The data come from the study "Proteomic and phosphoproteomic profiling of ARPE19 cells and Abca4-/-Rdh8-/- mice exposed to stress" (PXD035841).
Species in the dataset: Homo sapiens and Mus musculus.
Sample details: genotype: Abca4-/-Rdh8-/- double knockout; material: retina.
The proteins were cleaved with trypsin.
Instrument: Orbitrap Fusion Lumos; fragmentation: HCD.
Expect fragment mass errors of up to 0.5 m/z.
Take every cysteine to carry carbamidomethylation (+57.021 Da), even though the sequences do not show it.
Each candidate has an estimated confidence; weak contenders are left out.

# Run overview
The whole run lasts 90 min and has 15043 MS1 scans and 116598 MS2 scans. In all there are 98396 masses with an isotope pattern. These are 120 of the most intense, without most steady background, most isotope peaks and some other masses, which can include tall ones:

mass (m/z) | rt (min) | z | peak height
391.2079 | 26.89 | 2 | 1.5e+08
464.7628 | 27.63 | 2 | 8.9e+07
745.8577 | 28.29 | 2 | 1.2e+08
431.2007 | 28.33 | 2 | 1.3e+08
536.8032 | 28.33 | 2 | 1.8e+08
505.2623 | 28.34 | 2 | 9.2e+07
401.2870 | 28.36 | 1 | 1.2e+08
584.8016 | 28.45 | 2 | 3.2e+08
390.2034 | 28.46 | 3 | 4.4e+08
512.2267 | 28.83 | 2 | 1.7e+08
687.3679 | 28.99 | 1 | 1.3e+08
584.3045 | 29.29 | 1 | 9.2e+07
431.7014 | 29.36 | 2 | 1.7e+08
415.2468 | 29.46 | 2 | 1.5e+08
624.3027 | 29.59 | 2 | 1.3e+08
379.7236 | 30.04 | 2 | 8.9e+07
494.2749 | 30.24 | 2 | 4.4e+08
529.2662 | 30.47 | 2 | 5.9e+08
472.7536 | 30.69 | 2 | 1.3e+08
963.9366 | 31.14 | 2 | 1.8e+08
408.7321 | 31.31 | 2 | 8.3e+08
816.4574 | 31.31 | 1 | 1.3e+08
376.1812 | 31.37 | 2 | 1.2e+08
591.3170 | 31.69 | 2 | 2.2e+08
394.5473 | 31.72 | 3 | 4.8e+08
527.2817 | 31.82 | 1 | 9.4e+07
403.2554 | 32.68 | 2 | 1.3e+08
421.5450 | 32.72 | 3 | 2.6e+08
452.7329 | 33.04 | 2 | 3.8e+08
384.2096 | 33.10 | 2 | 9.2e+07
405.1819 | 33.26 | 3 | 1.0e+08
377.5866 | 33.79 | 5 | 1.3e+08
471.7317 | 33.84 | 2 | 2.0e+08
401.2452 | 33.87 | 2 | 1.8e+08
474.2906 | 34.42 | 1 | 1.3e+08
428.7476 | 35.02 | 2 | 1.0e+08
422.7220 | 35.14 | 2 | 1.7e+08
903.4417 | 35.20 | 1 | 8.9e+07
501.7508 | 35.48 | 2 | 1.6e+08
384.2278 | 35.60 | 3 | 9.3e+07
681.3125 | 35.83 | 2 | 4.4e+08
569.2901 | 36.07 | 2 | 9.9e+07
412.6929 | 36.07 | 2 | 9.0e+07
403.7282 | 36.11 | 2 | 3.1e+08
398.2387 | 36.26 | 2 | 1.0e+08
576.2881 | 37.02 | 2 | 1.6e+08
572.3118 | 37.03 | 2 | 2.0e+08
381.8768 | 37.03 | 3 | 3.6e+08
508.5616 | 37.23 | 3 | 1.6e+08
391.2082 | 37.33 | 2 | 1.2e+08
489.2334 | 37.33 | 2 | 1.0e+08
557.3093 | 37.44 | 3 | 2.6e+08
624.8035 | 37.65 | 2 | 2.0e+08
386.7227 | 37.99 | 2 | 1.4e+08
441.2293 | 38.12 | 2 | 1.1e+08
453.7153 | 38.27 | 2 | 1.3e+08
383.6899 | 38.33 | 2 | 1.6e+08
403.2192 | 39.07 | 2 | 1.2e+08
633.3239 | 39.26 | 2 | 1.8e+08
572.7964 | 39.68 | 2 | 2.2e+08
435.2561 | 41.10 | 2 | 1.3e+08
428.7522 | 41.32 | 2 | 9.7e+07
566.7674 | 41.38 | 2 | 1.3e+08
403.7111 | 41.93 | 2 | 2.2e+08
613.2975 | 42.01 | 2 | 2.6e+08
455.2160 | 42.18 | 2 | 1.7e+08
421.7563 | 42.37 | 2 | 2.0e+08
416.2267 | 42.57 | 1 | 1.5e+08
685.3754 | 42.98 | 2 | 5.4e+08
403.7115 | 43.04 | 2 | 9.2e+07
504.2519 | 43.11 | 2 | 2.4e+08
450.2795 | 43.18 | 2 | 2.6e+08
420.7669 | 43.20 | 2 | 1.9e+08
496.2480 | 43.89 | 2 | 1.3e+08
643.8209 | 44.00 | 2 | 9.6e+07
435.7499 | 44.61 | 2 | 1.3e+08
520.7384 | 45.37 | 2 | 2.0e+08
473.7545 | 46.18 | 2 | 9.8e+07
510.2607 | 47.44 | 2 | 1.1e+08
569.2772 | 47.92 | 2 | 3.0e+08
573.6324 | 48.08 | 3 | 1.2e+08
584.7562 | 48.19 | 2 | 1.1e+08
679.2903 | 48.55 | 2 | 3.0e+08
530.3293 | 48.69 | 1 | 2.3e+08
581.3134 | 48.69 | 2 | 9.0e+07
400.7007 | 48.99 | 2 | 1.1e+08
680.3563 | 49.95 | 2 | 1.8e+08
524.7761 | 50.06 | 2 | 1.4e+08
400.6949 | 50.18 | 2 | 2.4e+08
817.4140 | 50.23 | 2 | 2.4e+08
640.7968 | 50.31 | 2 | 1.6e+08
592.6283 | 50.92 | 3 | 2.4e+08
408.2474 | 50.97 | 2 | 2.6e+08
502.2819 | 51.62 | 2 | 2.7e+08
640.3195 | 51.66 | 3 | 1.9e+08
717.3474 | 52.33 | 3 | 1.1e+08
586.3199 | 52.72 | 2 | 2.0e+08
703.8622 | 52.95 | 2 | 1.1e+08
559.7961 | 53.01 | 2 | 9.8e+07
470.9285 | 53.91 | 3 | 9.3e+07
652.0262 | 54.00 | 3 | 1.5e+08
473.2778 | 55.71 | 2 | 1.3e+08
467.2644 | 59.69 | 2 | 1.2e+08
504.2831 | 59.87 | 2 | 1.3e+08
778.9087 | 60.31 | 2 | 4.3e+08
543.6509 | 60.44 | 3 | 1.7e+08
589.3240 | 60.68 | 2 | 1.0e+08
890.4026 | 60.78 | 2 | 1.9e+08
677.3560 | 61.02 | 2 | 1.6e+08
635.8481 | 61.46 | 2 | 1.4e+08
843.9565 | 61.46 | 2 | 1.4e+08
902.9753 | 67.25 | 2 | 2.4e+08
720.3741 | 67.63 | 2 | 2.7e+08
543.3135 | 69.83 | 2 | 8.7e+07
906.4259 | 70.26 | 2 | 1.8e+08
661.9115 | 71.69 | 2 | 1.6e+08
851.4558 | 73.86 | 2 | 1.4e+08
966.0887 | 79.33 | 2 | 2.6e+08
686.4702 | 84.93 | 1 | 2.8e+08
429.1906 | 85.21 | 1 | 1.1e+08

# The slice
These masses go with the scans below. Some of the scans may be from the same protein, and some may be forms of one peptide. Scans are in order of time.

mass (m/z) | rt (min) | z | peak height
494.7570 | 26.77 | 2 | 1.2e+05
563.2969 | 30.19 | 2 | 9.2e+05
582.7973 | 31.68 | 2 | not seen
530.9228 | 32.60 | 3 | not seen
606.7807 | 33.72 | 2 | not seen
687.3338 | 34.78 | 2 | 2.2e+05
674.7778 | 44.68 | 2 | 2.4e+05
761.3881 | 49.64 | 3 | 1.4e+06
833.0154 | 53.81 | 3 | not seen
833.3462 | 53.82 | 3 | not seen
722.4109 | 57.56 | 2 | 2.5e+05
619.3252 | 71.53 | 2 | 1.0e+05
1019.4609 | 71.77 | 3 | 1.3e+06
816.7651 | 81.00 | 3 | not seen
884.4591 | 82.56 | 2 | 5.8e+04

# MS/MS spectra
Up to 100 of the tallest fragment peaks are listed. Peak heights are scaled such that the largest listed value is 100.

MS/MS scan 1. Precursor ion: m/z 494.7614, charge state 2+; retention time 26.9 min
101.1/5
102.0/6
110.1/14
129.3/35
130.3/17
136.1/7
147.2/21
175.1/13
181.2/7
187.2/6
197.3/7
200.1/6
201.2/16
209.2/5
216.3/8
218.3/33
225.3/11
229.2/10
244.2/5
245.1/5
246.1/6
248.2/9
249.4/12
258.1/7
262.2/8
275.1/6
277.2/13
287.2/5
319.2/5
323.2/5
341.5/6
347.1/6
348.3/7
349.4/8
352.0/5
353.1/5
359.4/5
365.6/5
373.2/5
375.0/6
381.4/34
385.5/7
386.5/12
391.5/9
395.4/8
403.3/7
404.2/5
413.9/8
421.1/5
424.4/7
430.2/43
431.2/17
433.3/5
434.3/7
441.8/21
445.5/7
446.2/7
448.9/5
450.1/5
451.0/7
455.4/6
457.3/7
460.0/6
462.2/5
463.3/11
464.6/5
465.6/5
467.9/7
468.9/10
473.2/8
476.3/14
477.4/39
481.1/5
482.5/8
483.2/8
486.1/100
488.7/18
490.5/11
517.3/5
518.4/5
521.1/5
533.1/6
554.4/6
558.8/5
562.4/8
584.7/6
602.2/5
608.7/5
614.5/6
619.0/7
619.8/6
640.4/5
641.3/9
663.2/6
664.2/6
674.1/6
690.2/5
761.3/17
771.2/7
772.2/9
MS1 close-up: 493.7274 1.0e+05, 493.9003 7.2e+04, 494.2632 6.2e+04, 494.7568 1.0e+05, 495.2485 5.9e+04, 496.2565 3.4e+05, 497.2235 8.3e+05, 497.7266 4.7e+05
Top hit: EGAKSPAEAK via the M+1 peak (prob. 98%)
Fragment annotation: 430.2 is y9++, 129.3 is y1-H2O, 218.3 is y2, 147.2 is y1, 201.2 is y2-NH3, 641.3 is b7, 473.2 is b5, 187.2 is b2, 455.4 is b5-H2O

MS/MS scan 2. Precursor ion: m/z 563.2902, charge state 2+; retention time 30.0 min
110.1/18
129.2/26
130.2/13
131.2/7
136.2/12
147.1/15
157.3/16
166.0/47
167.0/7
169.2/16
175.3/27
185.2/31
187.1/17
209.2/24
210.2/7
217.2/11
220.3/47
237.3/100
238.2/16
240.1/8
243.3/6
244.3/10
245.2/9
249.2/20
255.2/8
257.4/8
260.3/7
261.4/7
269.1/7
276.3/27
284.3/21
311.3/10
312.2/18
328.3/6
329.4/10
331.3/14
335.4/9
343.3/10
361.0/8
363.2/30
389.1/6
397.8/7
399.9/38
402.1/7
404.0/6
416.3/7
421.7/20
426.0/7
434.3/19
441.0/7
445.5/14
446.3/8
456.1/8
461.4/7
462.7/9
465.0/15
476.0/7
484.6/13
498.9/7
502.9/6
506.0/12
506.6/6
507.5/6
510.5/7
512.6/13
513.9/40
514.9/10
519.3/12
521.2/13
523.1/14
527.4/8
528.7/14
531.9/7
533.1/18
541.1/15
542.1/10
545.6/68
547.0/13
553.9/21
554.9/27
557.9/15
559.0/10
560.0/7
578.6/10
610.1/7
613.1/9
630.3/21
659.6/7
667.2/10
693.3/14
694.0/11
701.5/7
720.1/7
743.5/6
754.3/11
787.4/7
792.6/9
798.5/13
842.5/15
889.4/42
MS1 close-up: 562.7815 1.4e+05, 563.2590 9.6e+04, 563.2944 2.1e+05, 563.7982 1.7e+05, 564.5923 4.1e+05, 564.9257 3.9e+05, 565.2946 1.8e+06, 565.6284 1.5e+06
Top hit: VHPVCSDAIK (prob. 99%)
Fragment annotation: 237.3 is b2, 889.4 is y8, 513.9 is y9++, 209.2 is a2, 533.1 is y5, 110.1 is imm. H, 147.1 is y1, 693.3 is y6, 331.3 is y3, 260.3 is y2

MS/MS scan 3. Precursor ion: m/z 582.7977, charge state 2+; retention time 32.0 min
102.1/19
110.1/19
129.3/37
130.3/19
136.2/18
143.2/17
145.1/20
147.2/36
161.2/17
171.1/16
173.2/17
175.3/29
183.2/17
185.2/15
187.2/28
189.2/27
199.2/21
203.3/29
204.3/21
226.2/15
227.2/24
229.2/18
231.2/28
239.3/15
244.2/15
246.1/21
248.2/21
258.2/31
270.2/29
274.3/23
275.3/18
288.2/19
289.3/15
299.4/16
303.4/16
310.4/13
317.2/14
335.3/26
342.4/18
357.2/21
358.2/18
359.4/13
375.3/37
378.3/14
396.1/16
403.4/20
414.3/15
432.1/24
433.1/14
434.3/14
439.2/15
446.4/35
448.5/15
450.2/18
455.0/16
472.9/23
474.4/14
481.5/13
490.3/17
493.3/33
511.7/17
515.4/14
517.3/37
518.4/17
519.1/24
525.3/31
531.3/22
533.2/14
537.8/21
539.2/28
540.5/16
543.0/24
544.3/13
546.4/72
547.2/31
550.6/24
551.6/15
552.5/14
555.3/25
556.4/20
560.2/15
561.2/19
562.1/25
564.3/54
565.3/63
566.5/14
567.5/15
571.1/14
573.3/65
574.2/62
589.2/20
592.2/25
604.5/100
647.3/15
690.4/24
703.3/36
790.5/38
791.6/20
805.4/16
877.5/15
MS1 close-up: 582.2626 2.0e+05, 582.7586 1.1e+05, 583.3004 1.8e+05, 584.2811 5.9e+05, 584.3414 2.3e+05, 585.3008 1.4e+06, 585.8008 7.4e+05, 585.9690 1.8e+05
Top hit: TSVSSVSASPSR (prob. 99%)
Fragment annotation: 604.5 is y6, 573.3 is p-H2O++, 790.5 is y8, 517.3 is y5, 375.3 is b4, 703.3 is y7, 446.4 is y4, 270.2 is b3-H2O, 175.3 is y1, 189.2 is b2, 357.2 is b4-H2O, 791.6 is y8 isotope, 288.2 is b3, 518.4 is y5 isotope, 161.2 is a2, 171.1 is b2-H2O, 244.2 is y2-H2O, 877.5 is y9

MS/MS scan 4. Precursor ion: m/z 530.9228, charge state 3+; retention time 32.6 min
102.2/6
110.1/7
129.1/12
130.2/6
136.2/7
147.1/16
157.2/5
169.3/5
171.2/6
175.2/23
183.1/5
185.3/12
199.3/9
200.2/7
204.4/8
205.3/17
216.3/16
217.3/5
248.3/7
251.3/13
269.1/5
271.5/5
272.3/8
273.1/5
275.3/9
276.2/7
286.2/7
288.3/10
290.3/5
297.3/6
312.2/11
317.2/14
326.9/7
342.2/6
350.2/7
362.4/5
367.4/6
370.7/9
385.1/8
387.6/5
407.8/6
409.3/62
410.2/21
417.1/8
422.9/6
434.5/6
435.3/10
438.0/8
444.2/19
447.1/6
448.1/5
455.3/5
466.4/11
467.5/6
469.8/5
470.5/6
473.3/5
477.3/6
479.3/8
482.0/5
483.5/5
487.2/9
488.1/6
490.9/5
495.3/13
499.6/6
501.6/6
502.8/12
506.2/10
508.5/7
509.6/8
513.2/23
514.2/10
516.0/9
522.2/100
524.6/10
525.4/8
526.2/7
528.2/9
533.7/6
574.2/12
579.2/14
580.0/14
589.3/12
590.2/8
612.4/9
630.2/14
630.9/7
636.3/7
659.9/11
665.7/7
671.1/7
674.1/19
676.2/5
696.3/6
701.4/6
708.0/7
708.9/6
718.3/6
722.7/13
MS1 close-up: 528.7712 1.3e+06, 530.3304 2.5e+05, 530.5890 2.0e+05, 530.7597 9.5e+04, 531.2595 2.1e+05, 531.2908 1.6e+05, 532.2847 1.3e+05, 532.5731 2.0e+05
Top hit: LSAHYSEVPYGDPR (prob. 55%); else HLVEENCEAVPHR via the M+1 peak (prob. 15%)
Fragment annotation (top candidate): 409.3 is b4, 175.2 is y1, 410.2 is b4 isotope, 444.2 is y4 or b8++, 205.3 is b4++, 589.3 is y5-H2O, 136.2 is imm. Y, 110.1 is imm. H

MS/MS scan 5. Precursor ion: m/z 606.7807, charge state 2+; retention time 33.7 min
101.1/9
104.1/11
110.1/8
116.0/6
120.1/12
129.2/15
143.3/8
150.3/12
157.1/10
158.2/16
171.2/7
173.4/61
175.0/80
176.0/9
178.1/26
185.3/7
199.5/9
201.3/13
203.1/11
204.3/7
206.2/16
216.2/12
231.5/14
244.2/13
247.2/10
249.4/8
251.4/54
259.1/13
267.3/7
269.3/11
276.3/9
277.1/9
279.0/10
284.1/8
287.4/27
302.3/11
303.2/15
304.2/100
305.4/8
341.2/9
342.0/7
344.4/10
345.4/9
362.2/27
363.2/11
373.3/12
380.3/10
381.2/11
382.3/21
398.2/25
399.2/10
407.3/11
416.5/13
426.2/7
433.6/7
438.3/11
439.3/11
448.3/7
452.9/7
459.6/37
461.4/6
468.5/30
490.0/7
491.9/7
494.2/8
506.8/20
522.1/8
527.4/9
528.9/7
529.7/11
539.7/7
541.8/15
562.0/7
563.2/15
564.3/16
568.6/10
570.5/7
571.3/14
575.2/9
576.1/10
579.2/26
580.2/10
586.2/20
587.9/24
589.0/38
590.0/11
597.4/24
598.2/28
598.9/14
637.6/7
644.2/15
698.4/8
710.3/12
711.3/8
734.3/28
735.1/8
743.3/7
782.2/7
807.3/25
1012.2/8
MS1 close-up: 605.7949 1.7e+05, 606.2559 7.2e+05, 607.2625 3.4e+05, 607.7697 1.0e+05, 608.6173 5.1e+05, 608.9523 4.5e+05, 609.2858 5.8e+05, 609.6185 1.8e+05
Top hit: SITNSMTSSER (prob. 99%)
Fragment annotation: 304.2 is y2, 175.0 is y1, 579.2 is y5, 398.2 is b4-H2O, 506.8 is y9++, 201.3 is b2, 710.3 is y6, 104.1 is imm. M, 302.3 is b3, 157.1 is y1-H2O, 580.2 is y5 isotope, 284.1 is b3-H2O

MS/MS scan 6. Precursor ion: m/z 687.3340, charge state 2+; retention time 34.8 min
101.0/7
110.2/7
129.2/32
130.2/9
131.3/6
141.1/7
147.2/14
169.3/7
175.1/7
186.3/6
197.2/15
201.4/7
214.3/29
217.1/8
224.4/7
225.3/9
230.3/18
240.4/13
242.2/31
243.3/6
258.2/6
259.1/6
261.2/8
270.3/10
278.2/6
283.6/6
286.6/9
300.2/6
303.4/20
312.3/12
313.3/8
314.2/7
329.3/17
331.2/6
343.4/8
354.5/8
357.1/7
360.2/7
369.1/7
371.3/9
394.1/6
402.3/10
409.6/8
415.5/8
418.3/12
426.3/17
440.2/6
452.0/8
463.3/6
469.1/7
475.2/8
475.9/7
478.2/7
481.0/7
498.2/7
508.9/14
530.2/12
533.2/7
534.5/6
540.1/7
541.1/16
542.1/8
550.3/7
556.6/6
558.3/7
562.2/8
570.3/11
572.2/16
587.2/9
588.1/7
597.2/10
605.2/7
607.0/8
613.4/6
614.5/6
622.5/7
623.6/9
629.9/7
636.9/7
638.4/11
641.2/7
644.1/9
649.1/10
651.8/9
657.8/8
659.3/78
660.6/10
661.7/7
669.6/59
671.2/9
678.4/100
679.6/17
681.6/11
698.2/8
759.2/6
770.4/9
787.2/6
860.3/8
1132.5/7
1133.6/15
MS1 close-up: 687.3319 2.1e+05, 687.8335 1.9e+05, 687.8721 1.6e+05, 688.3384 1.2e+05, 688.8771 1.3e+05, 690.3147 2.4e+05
Top hit: QLSEEQPSGN[Deamidated]GVK (prob. 98%)
Fragment annotation: 678.4 is p-H2O++, 659.3 is y7, 129.2 is y1-H2O, 242.2 is b2, 214.3 is a2, 329.3 is b3, 147.2 is y1, 312.3 is b3-NH3, 418.3 is y4, 570.3 is b5-NH3, 225.3 is b2-NH3, 770.4 is y8-NH3, 623.6 is y12++, 587.2 is b5, 562.2 is y6, 475.2 is y5, 1132.5 is y11, 440.2 is b4-H2O

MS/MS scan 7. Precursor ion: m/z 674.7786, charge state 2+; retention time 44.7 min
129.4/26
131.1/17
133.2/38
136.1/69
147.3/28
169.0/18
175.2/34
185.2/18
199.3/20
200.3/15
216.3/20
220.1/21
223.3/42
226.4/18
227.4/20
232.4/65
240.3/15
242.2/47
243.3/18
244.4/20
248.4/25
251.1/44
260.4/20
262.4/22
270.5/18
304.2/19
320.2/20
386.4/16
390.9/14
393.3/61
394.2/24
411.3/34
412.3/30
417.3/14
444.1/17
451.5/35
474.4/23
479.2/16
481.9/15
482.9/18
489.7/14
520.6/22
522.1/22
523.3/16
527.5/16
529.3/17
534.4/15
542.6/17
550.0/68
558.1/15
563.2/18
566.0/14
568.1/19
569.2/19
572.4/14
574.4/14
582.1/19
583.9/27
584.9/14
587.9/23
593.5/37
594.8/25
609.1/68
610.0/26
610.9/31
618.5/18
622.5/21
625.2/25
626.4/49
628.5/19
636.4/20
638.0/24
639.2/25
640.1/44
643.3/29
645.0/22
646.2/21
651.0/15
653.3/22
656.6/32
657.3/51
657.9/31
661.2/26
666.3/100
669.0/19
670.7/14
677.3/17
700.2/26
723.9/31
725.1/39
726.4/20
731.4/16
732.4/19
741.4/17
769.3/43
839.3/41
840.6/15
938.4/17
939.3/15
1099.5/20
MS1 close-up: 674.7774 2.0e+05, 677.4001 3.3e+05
Top hit: YSCVDDSAFER (prob. 99%)
Fragment annotation: 609.1 is y5, 550.0 is y9++, 251.1 is b2, 839.3 is y7, 593.5 is y10++, 411.3 is b3, 175.2 is y1, 610.0 is y5 isotope, 625.2 is b5, 522.1 is y4, 304.2 is y2, 938.4 is y8

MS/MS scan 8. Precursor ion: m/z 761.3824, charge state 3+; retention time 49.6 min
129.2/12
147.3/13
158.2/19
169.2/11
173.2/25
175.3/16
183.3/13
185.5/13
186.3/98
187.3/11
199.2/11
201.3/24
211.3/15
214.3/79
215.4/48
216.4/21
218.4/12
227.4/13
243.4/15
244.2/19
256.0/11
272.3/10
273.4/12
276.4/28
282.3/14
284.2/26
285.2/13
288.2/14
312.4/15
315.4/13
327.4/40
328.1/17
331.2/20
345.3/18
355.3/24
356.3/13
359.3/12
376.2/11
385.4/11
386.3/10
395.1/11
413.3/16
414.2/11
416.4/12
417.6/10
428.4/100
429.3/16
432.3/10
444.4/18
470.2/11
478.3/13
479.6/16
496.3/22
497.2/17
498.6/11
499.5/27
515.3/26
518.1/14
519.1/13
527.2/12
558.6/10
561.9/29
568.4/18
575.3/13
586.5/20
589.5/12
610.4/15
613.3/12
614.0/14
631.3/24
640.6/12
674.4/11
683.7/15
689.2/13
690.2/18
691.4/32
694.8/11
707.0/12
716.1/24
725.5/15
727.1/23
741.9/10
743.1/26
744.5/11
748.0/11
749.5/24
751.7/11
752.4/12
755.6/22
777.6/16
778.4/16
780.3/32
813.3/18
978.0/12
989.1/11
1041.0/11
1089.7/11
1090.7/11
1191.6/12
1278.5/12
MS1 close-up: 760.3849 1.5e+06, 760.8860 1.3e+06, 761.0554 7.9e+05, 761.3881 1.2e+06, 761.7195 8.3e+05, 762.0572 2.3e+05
Top hit: VTTAAAAAATSQDPEQHLTELR via the M+1 peak (prob. 40%); else VTTAAAAAATSQ[Deamidated]DPEQHLTELR (prob. 30%); else VTTAAAAAATSQDPEQ[Deamidated]HLTELR (prob. 15%)
Fragment annotation (top candidate): 515.3 is b6, 284.2 is b3-H2O, 173.2 is a2, 201.3 is b2, 355.3 is b4-H2O, 727.1 is y12++, 586.5 is b7, 444.4 is b5, 568.4 is b7-H2O, 777.6 is y13++, 175.3 is y1, 683.7 is y11++, 288.2 is y2, 1041.0 is y20++

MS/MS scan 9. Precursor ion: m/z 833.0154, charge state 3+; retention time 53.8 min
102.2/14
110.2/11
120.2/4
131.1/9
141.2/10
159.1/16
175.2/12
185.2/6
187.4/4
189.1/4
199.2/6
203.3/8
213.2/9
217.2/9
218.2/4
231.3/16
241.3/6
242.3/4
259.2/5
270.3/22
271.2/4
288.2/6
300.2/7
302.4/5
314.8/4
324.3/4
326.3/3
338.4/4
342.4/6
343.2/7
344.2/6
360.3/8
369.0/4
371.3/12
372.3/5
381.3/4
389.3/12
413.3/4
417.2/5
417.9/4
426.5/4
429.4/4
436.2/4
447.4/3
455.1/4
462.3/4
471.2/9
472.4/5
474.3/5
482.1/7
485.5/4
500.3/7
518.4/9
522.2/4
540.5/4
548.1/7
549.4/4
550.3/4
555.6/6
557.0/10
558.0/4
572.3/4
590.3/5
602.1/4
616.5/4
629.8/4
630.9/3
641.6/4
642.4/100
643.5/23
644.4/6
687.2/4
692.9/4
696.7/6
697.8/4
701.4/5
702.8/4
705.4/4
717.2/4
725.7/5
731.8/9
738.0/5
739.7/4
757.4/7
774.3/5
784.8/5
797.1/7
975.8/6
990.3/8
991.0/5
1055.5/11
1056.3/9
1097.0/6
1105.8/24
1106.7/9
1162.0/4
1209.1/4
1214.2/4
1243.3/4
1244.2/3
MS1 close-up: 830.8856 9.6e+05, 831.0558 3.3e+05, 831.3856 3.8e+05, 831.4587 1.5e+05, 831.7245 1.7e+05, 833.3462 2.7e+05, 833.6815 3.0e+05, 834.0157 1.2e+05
Top hit: ASETEENGSDSFMHSMDPQLER (prob. 99%)
Fragment annotation: 642.4 is y5, 1105.8 is y19++, 643.5 is y5 isotope, 159.1 is b2, 175.2 is y1, 389.3 is b4, 110.2 is imm. H, 557.0 is y9++, 141.2 is b2-H2O, 518.4 is b5, 131.1 is a2, 990.3 is y17++, 757.4 is y6, 288.2 is b3, 120.2 is imm. F

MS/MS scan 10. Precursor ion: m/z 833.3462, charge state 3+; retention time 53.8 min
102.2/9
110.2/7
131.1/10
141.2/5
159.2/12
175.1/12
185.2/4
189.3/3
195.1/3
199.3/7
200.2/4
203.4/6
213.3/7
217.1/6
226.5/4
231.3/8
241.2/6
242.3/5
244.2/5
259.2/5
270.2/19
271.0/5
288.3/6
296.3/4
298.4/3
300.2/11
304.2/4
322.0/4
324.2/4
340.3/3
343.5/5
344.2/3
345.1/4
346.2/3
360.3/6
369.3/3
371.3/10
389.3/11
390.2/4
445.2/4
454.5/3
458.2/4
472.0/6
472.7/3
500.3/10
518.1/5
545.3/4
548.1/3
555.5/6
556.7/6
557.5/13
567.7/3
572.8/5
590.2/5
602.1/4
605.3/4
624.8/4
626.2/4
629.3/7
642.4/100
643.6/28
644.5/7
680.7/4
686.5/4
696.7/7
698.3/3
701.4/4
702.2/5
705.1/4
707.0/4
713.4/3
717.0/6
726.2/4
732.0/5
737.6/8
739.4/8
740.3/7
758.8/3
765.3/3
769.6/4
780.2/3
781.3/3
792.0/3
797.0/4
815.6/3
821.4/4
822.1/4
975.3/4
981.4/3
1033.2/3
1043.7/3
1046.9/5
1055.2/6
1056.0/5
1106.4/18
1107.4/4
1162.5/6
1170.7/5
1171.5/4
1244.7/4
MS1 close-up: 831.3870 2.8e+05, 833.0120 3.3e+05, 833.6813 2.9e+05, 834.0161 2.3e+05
Top hit: ASETEENGSDSFMHSMDPQLER via the M+1 peak (prob. 65%); else ASETEEN[Deamidated]GSDSFMHSMDPQLER (prob. 25%)
Fragment annotation (top candidate): 642.4 is y5, 643.6 is y5 isotope, 270.2 is b3-H2O, 175.1 is y1, 159.2 is b2, 389.3 is b4, 131.1 is a2, 500.3 is b5-H2O, 371.3 is b4-H2O, 110.2 is imm. H, 518.1 is b5, 304.2 is y2

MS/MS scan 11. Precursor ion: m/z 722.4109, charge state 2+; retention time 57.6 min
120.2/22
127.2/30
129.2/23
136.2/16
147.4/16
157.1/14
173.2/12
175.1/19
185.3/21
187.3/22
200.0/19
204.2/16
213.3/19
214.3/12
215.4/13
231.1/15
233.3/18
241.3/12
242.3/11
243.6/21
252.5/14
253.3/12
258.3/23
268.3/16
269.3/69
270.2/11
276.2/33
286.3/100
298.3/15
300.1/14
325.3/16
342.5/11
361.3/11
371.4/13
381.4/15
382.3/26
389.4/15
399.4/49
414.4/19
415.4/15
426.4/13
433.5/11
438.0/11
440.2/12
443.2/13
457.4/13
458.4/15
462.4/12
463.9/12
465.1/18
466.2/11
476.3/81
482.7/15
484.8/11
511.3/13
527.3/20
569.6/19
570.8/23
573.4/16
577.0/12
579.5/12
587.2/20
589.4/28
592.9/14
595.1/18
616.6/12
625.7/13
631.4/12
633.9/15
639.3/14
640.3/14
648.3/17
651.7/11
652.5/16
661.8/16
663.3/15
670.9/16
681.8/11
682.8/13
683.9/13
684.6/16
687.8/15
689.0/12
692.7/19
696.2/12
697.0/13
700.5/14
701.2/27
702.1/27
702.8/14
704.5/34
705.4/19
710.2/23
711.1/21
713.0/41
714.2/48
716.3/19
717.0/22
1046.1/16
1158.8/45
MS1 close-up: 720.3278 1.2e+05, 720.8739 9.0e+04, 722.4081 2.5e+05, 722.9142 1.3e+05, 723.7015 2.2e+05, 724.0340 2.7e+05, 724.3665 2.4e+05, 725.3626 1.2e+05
Top hit: NK[Carbamyl]LQSQLLSIEK (prob. 70%); else [Carbamyl]-NKLQSQLLSIEK (prob. 20%)
Fragment annotation (top candidate): 286.3 is b2, 476.3 is y4, 269.3 is b2-NH3, 399.4 is b3, 1158.8 is y10, 713.0 is p-H2O++, 276.2 is y2, 589.4 is y5, 382.3 is b3-NH3, 258.3 is a2 or y2-H2O, 129.2 is y1-H2O, 527.3 is b4, 268.3 is b2-H2O, 147.4 is y1, 389.4 is y3, 458.4 is y4-H2O, 381.4 is b3-H2O, 371.4 is a3 or y3-H2O

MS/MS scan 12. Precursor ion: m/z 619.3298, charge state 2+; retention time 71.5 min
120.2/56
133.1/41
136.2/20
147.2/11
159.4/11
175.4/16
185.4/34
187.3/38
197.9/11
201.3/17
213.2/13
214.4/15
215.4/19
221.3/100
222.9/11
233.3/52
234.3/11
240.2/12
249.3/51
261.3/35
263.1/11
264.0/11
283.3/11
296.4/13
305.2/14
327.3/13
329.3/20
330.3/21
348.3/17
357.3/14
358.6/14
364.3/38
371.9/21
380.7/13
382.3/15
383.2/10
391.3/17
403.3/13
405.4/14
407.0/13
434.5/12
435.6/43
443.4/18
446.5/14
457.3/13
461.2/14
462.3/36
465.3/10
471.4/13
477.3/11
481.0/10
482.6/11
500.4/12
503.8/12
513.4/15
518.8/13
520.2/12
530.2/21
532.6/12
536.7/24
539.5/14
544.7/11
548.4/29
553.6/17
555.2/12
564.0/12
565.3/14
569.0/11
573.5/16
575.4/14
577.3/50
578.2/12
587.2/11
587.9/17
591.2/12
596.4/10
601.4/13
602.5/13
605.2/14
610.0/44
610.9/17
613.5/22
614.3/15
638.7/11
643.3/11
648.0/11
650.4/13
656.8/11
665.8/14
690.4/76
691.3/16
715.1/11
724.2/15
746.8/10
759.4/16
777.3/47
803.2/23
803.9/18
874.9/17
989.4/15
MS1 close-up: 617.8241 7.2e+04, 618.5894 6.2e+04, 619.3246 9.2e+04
Top hit: TFDALLDSLSR (prob. 90%)
Fragment annotation: 221.3 is a2, 690.4 is y6, 120.2 is imm. F, 249.3 is b2, 577.3 is y5, 610.0 is p-H2O++, 364.3 is b3, 462.3 is y4, 548.4 is b5, 691.3 is y6 isotope, 175.4 is y1, 989.4 is y9, 578.2 is y5 isotope

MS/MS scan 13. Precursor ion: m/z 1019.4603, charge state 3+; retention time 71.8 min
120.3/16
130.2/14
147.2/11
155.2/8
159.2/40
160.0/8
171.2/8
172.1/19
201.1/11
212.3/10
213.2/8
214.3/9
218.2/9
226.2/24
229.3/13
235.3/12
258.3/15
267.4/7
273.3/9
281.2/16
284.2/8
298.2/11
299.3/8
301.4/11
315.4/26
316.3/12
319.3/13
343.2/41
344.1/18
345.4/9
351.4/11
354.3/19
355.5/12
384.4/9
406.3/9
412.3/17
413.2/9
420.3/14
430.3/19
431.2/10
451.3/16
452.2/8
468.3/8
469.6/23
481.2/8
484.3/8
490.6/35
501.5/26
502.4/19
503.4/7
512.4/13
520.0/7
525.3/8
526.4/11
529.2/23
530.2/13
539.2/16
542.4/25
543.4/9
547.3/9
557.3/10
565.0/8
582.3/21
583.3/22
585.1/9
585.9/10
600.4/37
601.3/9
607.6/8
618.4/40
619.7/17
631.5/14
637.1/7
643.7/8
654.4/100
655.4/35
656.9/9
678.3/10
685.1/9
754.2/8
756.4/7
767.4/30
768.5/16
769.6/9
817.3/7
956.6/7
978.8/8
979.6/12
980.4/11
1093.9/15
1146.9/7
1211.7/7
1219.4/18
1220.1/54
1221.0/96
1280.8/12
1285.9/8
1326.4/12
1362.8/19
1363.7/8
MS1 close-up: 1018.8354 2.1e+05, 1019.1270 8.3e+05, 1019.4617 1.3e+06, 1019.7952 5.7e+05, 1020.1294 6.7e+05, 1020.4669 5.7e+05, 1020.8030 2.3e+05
Top hit: STSGPGMPMN[Deamidated]WPQFEEWNPDLPHTTAK (prob. 50%); else STSGPGMPMNWPQFEEWN[Deamidated]PDLPHTTAK (prob. 15%); else STSGPGMPMNWPQ[Deamidated]FEEWNPDLPHTTAK (prob. 15%)
Fragment annotation (top candidate): 654.4 is y6, 1220.1 is y20++, 159.2 is imm. W, 618.4 is b7, 600.4 is b7-H2O, 490.6 is y9++, 655.4 is y6 isotope, 767.4 is y7, 430.3 is b5, 1362.8 is y23++, 412.3 is b5-H2O, 768.5 is y7 isotope, 120.3 is imm. F, 420.3 is y4, 319.3 is y3, 979.6 is y9, 201.1 is y2-NH3, 147.2 is y1, 557.3 is y5, 384.4 is y7++, 601.3 is b7-H2O isotope, 218.2 is y2, 171.2 is b2-H2O, 1285.9 is y21++

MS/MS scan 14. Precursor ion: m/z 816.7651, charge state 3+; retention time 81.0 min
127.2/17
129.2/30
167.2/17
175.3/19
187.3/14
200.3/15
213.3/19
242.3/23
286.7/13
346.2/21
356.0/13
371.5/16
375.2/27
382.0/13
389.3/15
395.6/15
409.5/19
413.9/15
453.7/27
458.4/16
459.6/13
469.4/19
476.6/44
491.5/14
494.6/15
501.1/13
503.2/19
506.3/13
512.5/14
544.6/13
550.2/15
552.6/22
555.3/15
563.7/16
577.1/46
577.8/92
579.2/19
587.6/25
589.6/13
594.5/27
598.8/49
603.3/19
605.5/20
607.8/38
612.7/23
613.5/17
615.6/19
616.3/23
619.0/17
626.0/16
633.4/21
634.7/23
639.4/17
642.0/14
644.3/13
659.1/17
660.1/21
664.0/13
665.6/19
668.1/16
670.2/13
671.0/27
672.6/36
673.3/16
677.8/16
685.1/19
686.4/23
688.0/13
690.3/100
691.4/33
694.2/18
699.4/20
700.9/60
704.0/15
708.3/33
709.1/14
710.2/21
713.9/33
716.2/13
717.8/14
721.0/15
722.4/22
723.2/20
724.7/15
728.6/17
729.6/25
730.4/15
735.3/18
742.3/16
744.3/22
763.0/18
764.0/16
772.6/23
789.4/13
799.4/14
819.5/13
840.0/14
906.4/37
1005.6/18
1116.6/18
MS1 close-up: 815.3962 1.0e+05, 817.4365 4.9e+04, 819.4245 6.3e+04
Top hit: LKEPSIK[Carbamyl]CVDMVVSELTSTIR (prob. 85%)
Fragment annotation: 690.3 is y6, 577.1 is y5, 476.6 is y4, 607.8 is b10++, 906.4 is y8, 672.6 is b11++, 691.4 is y6 isotope, 242.3 is b2, 722.4 is b12++, 1005.6 is y9, 555.3 is b5, 389.3 is y3, 819.5 is y7

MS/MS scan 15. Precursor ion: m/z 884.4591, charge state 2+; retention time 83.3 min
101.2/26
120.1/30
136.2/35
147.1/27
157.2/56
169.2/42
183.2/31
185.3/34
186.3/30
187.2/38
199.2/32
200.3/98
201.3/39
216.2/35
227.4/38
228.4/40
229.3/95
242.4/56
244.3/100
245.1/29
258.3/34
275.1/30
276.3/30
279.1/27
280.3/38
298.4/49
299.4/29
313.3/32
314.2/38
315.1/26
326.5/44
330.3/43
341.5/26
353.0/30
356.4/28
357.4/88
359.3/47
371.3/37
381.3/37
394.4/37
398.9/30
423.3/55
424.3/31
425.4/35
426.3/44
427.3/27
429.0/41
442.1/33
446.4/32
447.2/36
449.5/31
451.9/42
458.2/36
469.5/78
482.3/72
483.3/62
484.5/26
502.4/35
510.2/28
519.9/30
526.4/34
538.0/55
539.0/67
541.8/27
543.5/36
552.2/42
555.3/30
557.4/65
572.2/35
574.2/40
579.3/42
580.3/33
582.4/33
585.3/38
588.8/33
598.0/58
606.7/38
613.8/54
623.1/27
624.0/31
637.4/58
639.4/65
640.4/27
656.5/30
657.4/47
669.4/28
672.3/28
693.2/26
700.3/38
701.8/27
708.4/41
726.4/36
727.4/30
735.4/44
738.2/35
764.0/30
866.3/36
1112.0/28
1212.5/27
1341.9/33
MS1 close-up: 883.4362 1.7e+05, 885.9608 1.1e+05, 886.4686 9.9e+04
Top hit: ALLQMVQQFAVDFEK via the M+1 peak (prob. 85%)
Fragment annotation: 639.4 is b6-NH3, 557.4 is b5, 637.4 is y5, 157.2 is a2, 423.3 is y3, 298.4 is b3, 426.3 is b4, 735.4 is y12++, 708.4 is y6, 280.3 is b3-H2O, 185.3 is b2, 656.5 is b6, 120.1 is imm. F, 147.1 is y1, 640.4 is b6-NH3 isotope

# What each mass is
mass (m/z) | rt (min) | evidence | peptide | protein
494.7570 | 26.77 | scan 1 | EGAKSPAEAK via the M+1 peak | Nefh
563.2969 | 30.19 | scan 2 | VHPVCSDAIK | Rp1
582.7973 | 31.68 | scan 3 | TSVSSVSASPSR | Nefh
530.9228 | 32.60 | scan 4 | LSAHYSEVPYGDPR (uncertain) | LRRC66, if the peptide is right
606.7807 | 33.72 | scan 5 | SITNSMTSSER | Rp1
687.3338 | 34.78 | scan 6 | QLSEEQPSGN[Deamidated]GVK | Pcif1
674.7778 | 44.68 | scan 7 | YSCVDDSAFER | Pcif1
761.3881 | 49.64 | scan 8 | VTTAAAAAATSQDPEQHLTELR via the M+1 peak (modification uncertain) | Cops7a
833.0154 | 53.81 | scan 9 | ASETEENGSDSFMHSMDPQLER | Dnm1
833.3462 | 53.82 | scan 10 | ASETEENGSDSFMHSMDPQLER via the M+1 peak (modification uncertain) | Dnm1
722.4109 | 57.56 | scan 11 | NK[Carbamyl]LQSQLLSIEK (site uncertain) | Dnm1
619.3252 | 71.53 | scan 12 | TFDALLDSLSR | Rp1
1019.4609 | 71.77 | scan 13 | STSGPGMPMN[Deamidated]WPQFEEWNPDLPHTTAK (site uncertain) | Pacsin1
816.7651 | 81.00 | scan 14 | LKEPSIK[Carbamyl]CVDMVVSELTSTIR | a variant or close relative of Dnm1
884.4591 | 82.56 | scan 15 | ALLQMVQQFAVDFEK via the M+1 peak | Dnm1 (or a close relative)

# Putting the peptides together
- Scans 1 and 3: 2 peptides of Neurofilament heavy polypeptide (Nefh, P19246). These scans cover residues 53-64 and 779-788 of its 1090 residues.
- Scans 2, 5 and 12: 3 peptides of Oxygen-regulated protein 1 (Rp1, P56716). These scans cover residues 61-71, 1420-1430 and 1842-1851 of its 2095 residues.
- Scans 6 and 7: 2 peptides of mRNA (2'-O-methyladenosine-N(6)-)-methyltransferase (Pcif1, P59114). These scans cover residues 114-126 and 452-462 of its 706 residues.
- Scans 9, 10, 11, 14 and 15: 4 peptides of Dynamin-1 (Dnm1, P39053) or of its close relatives.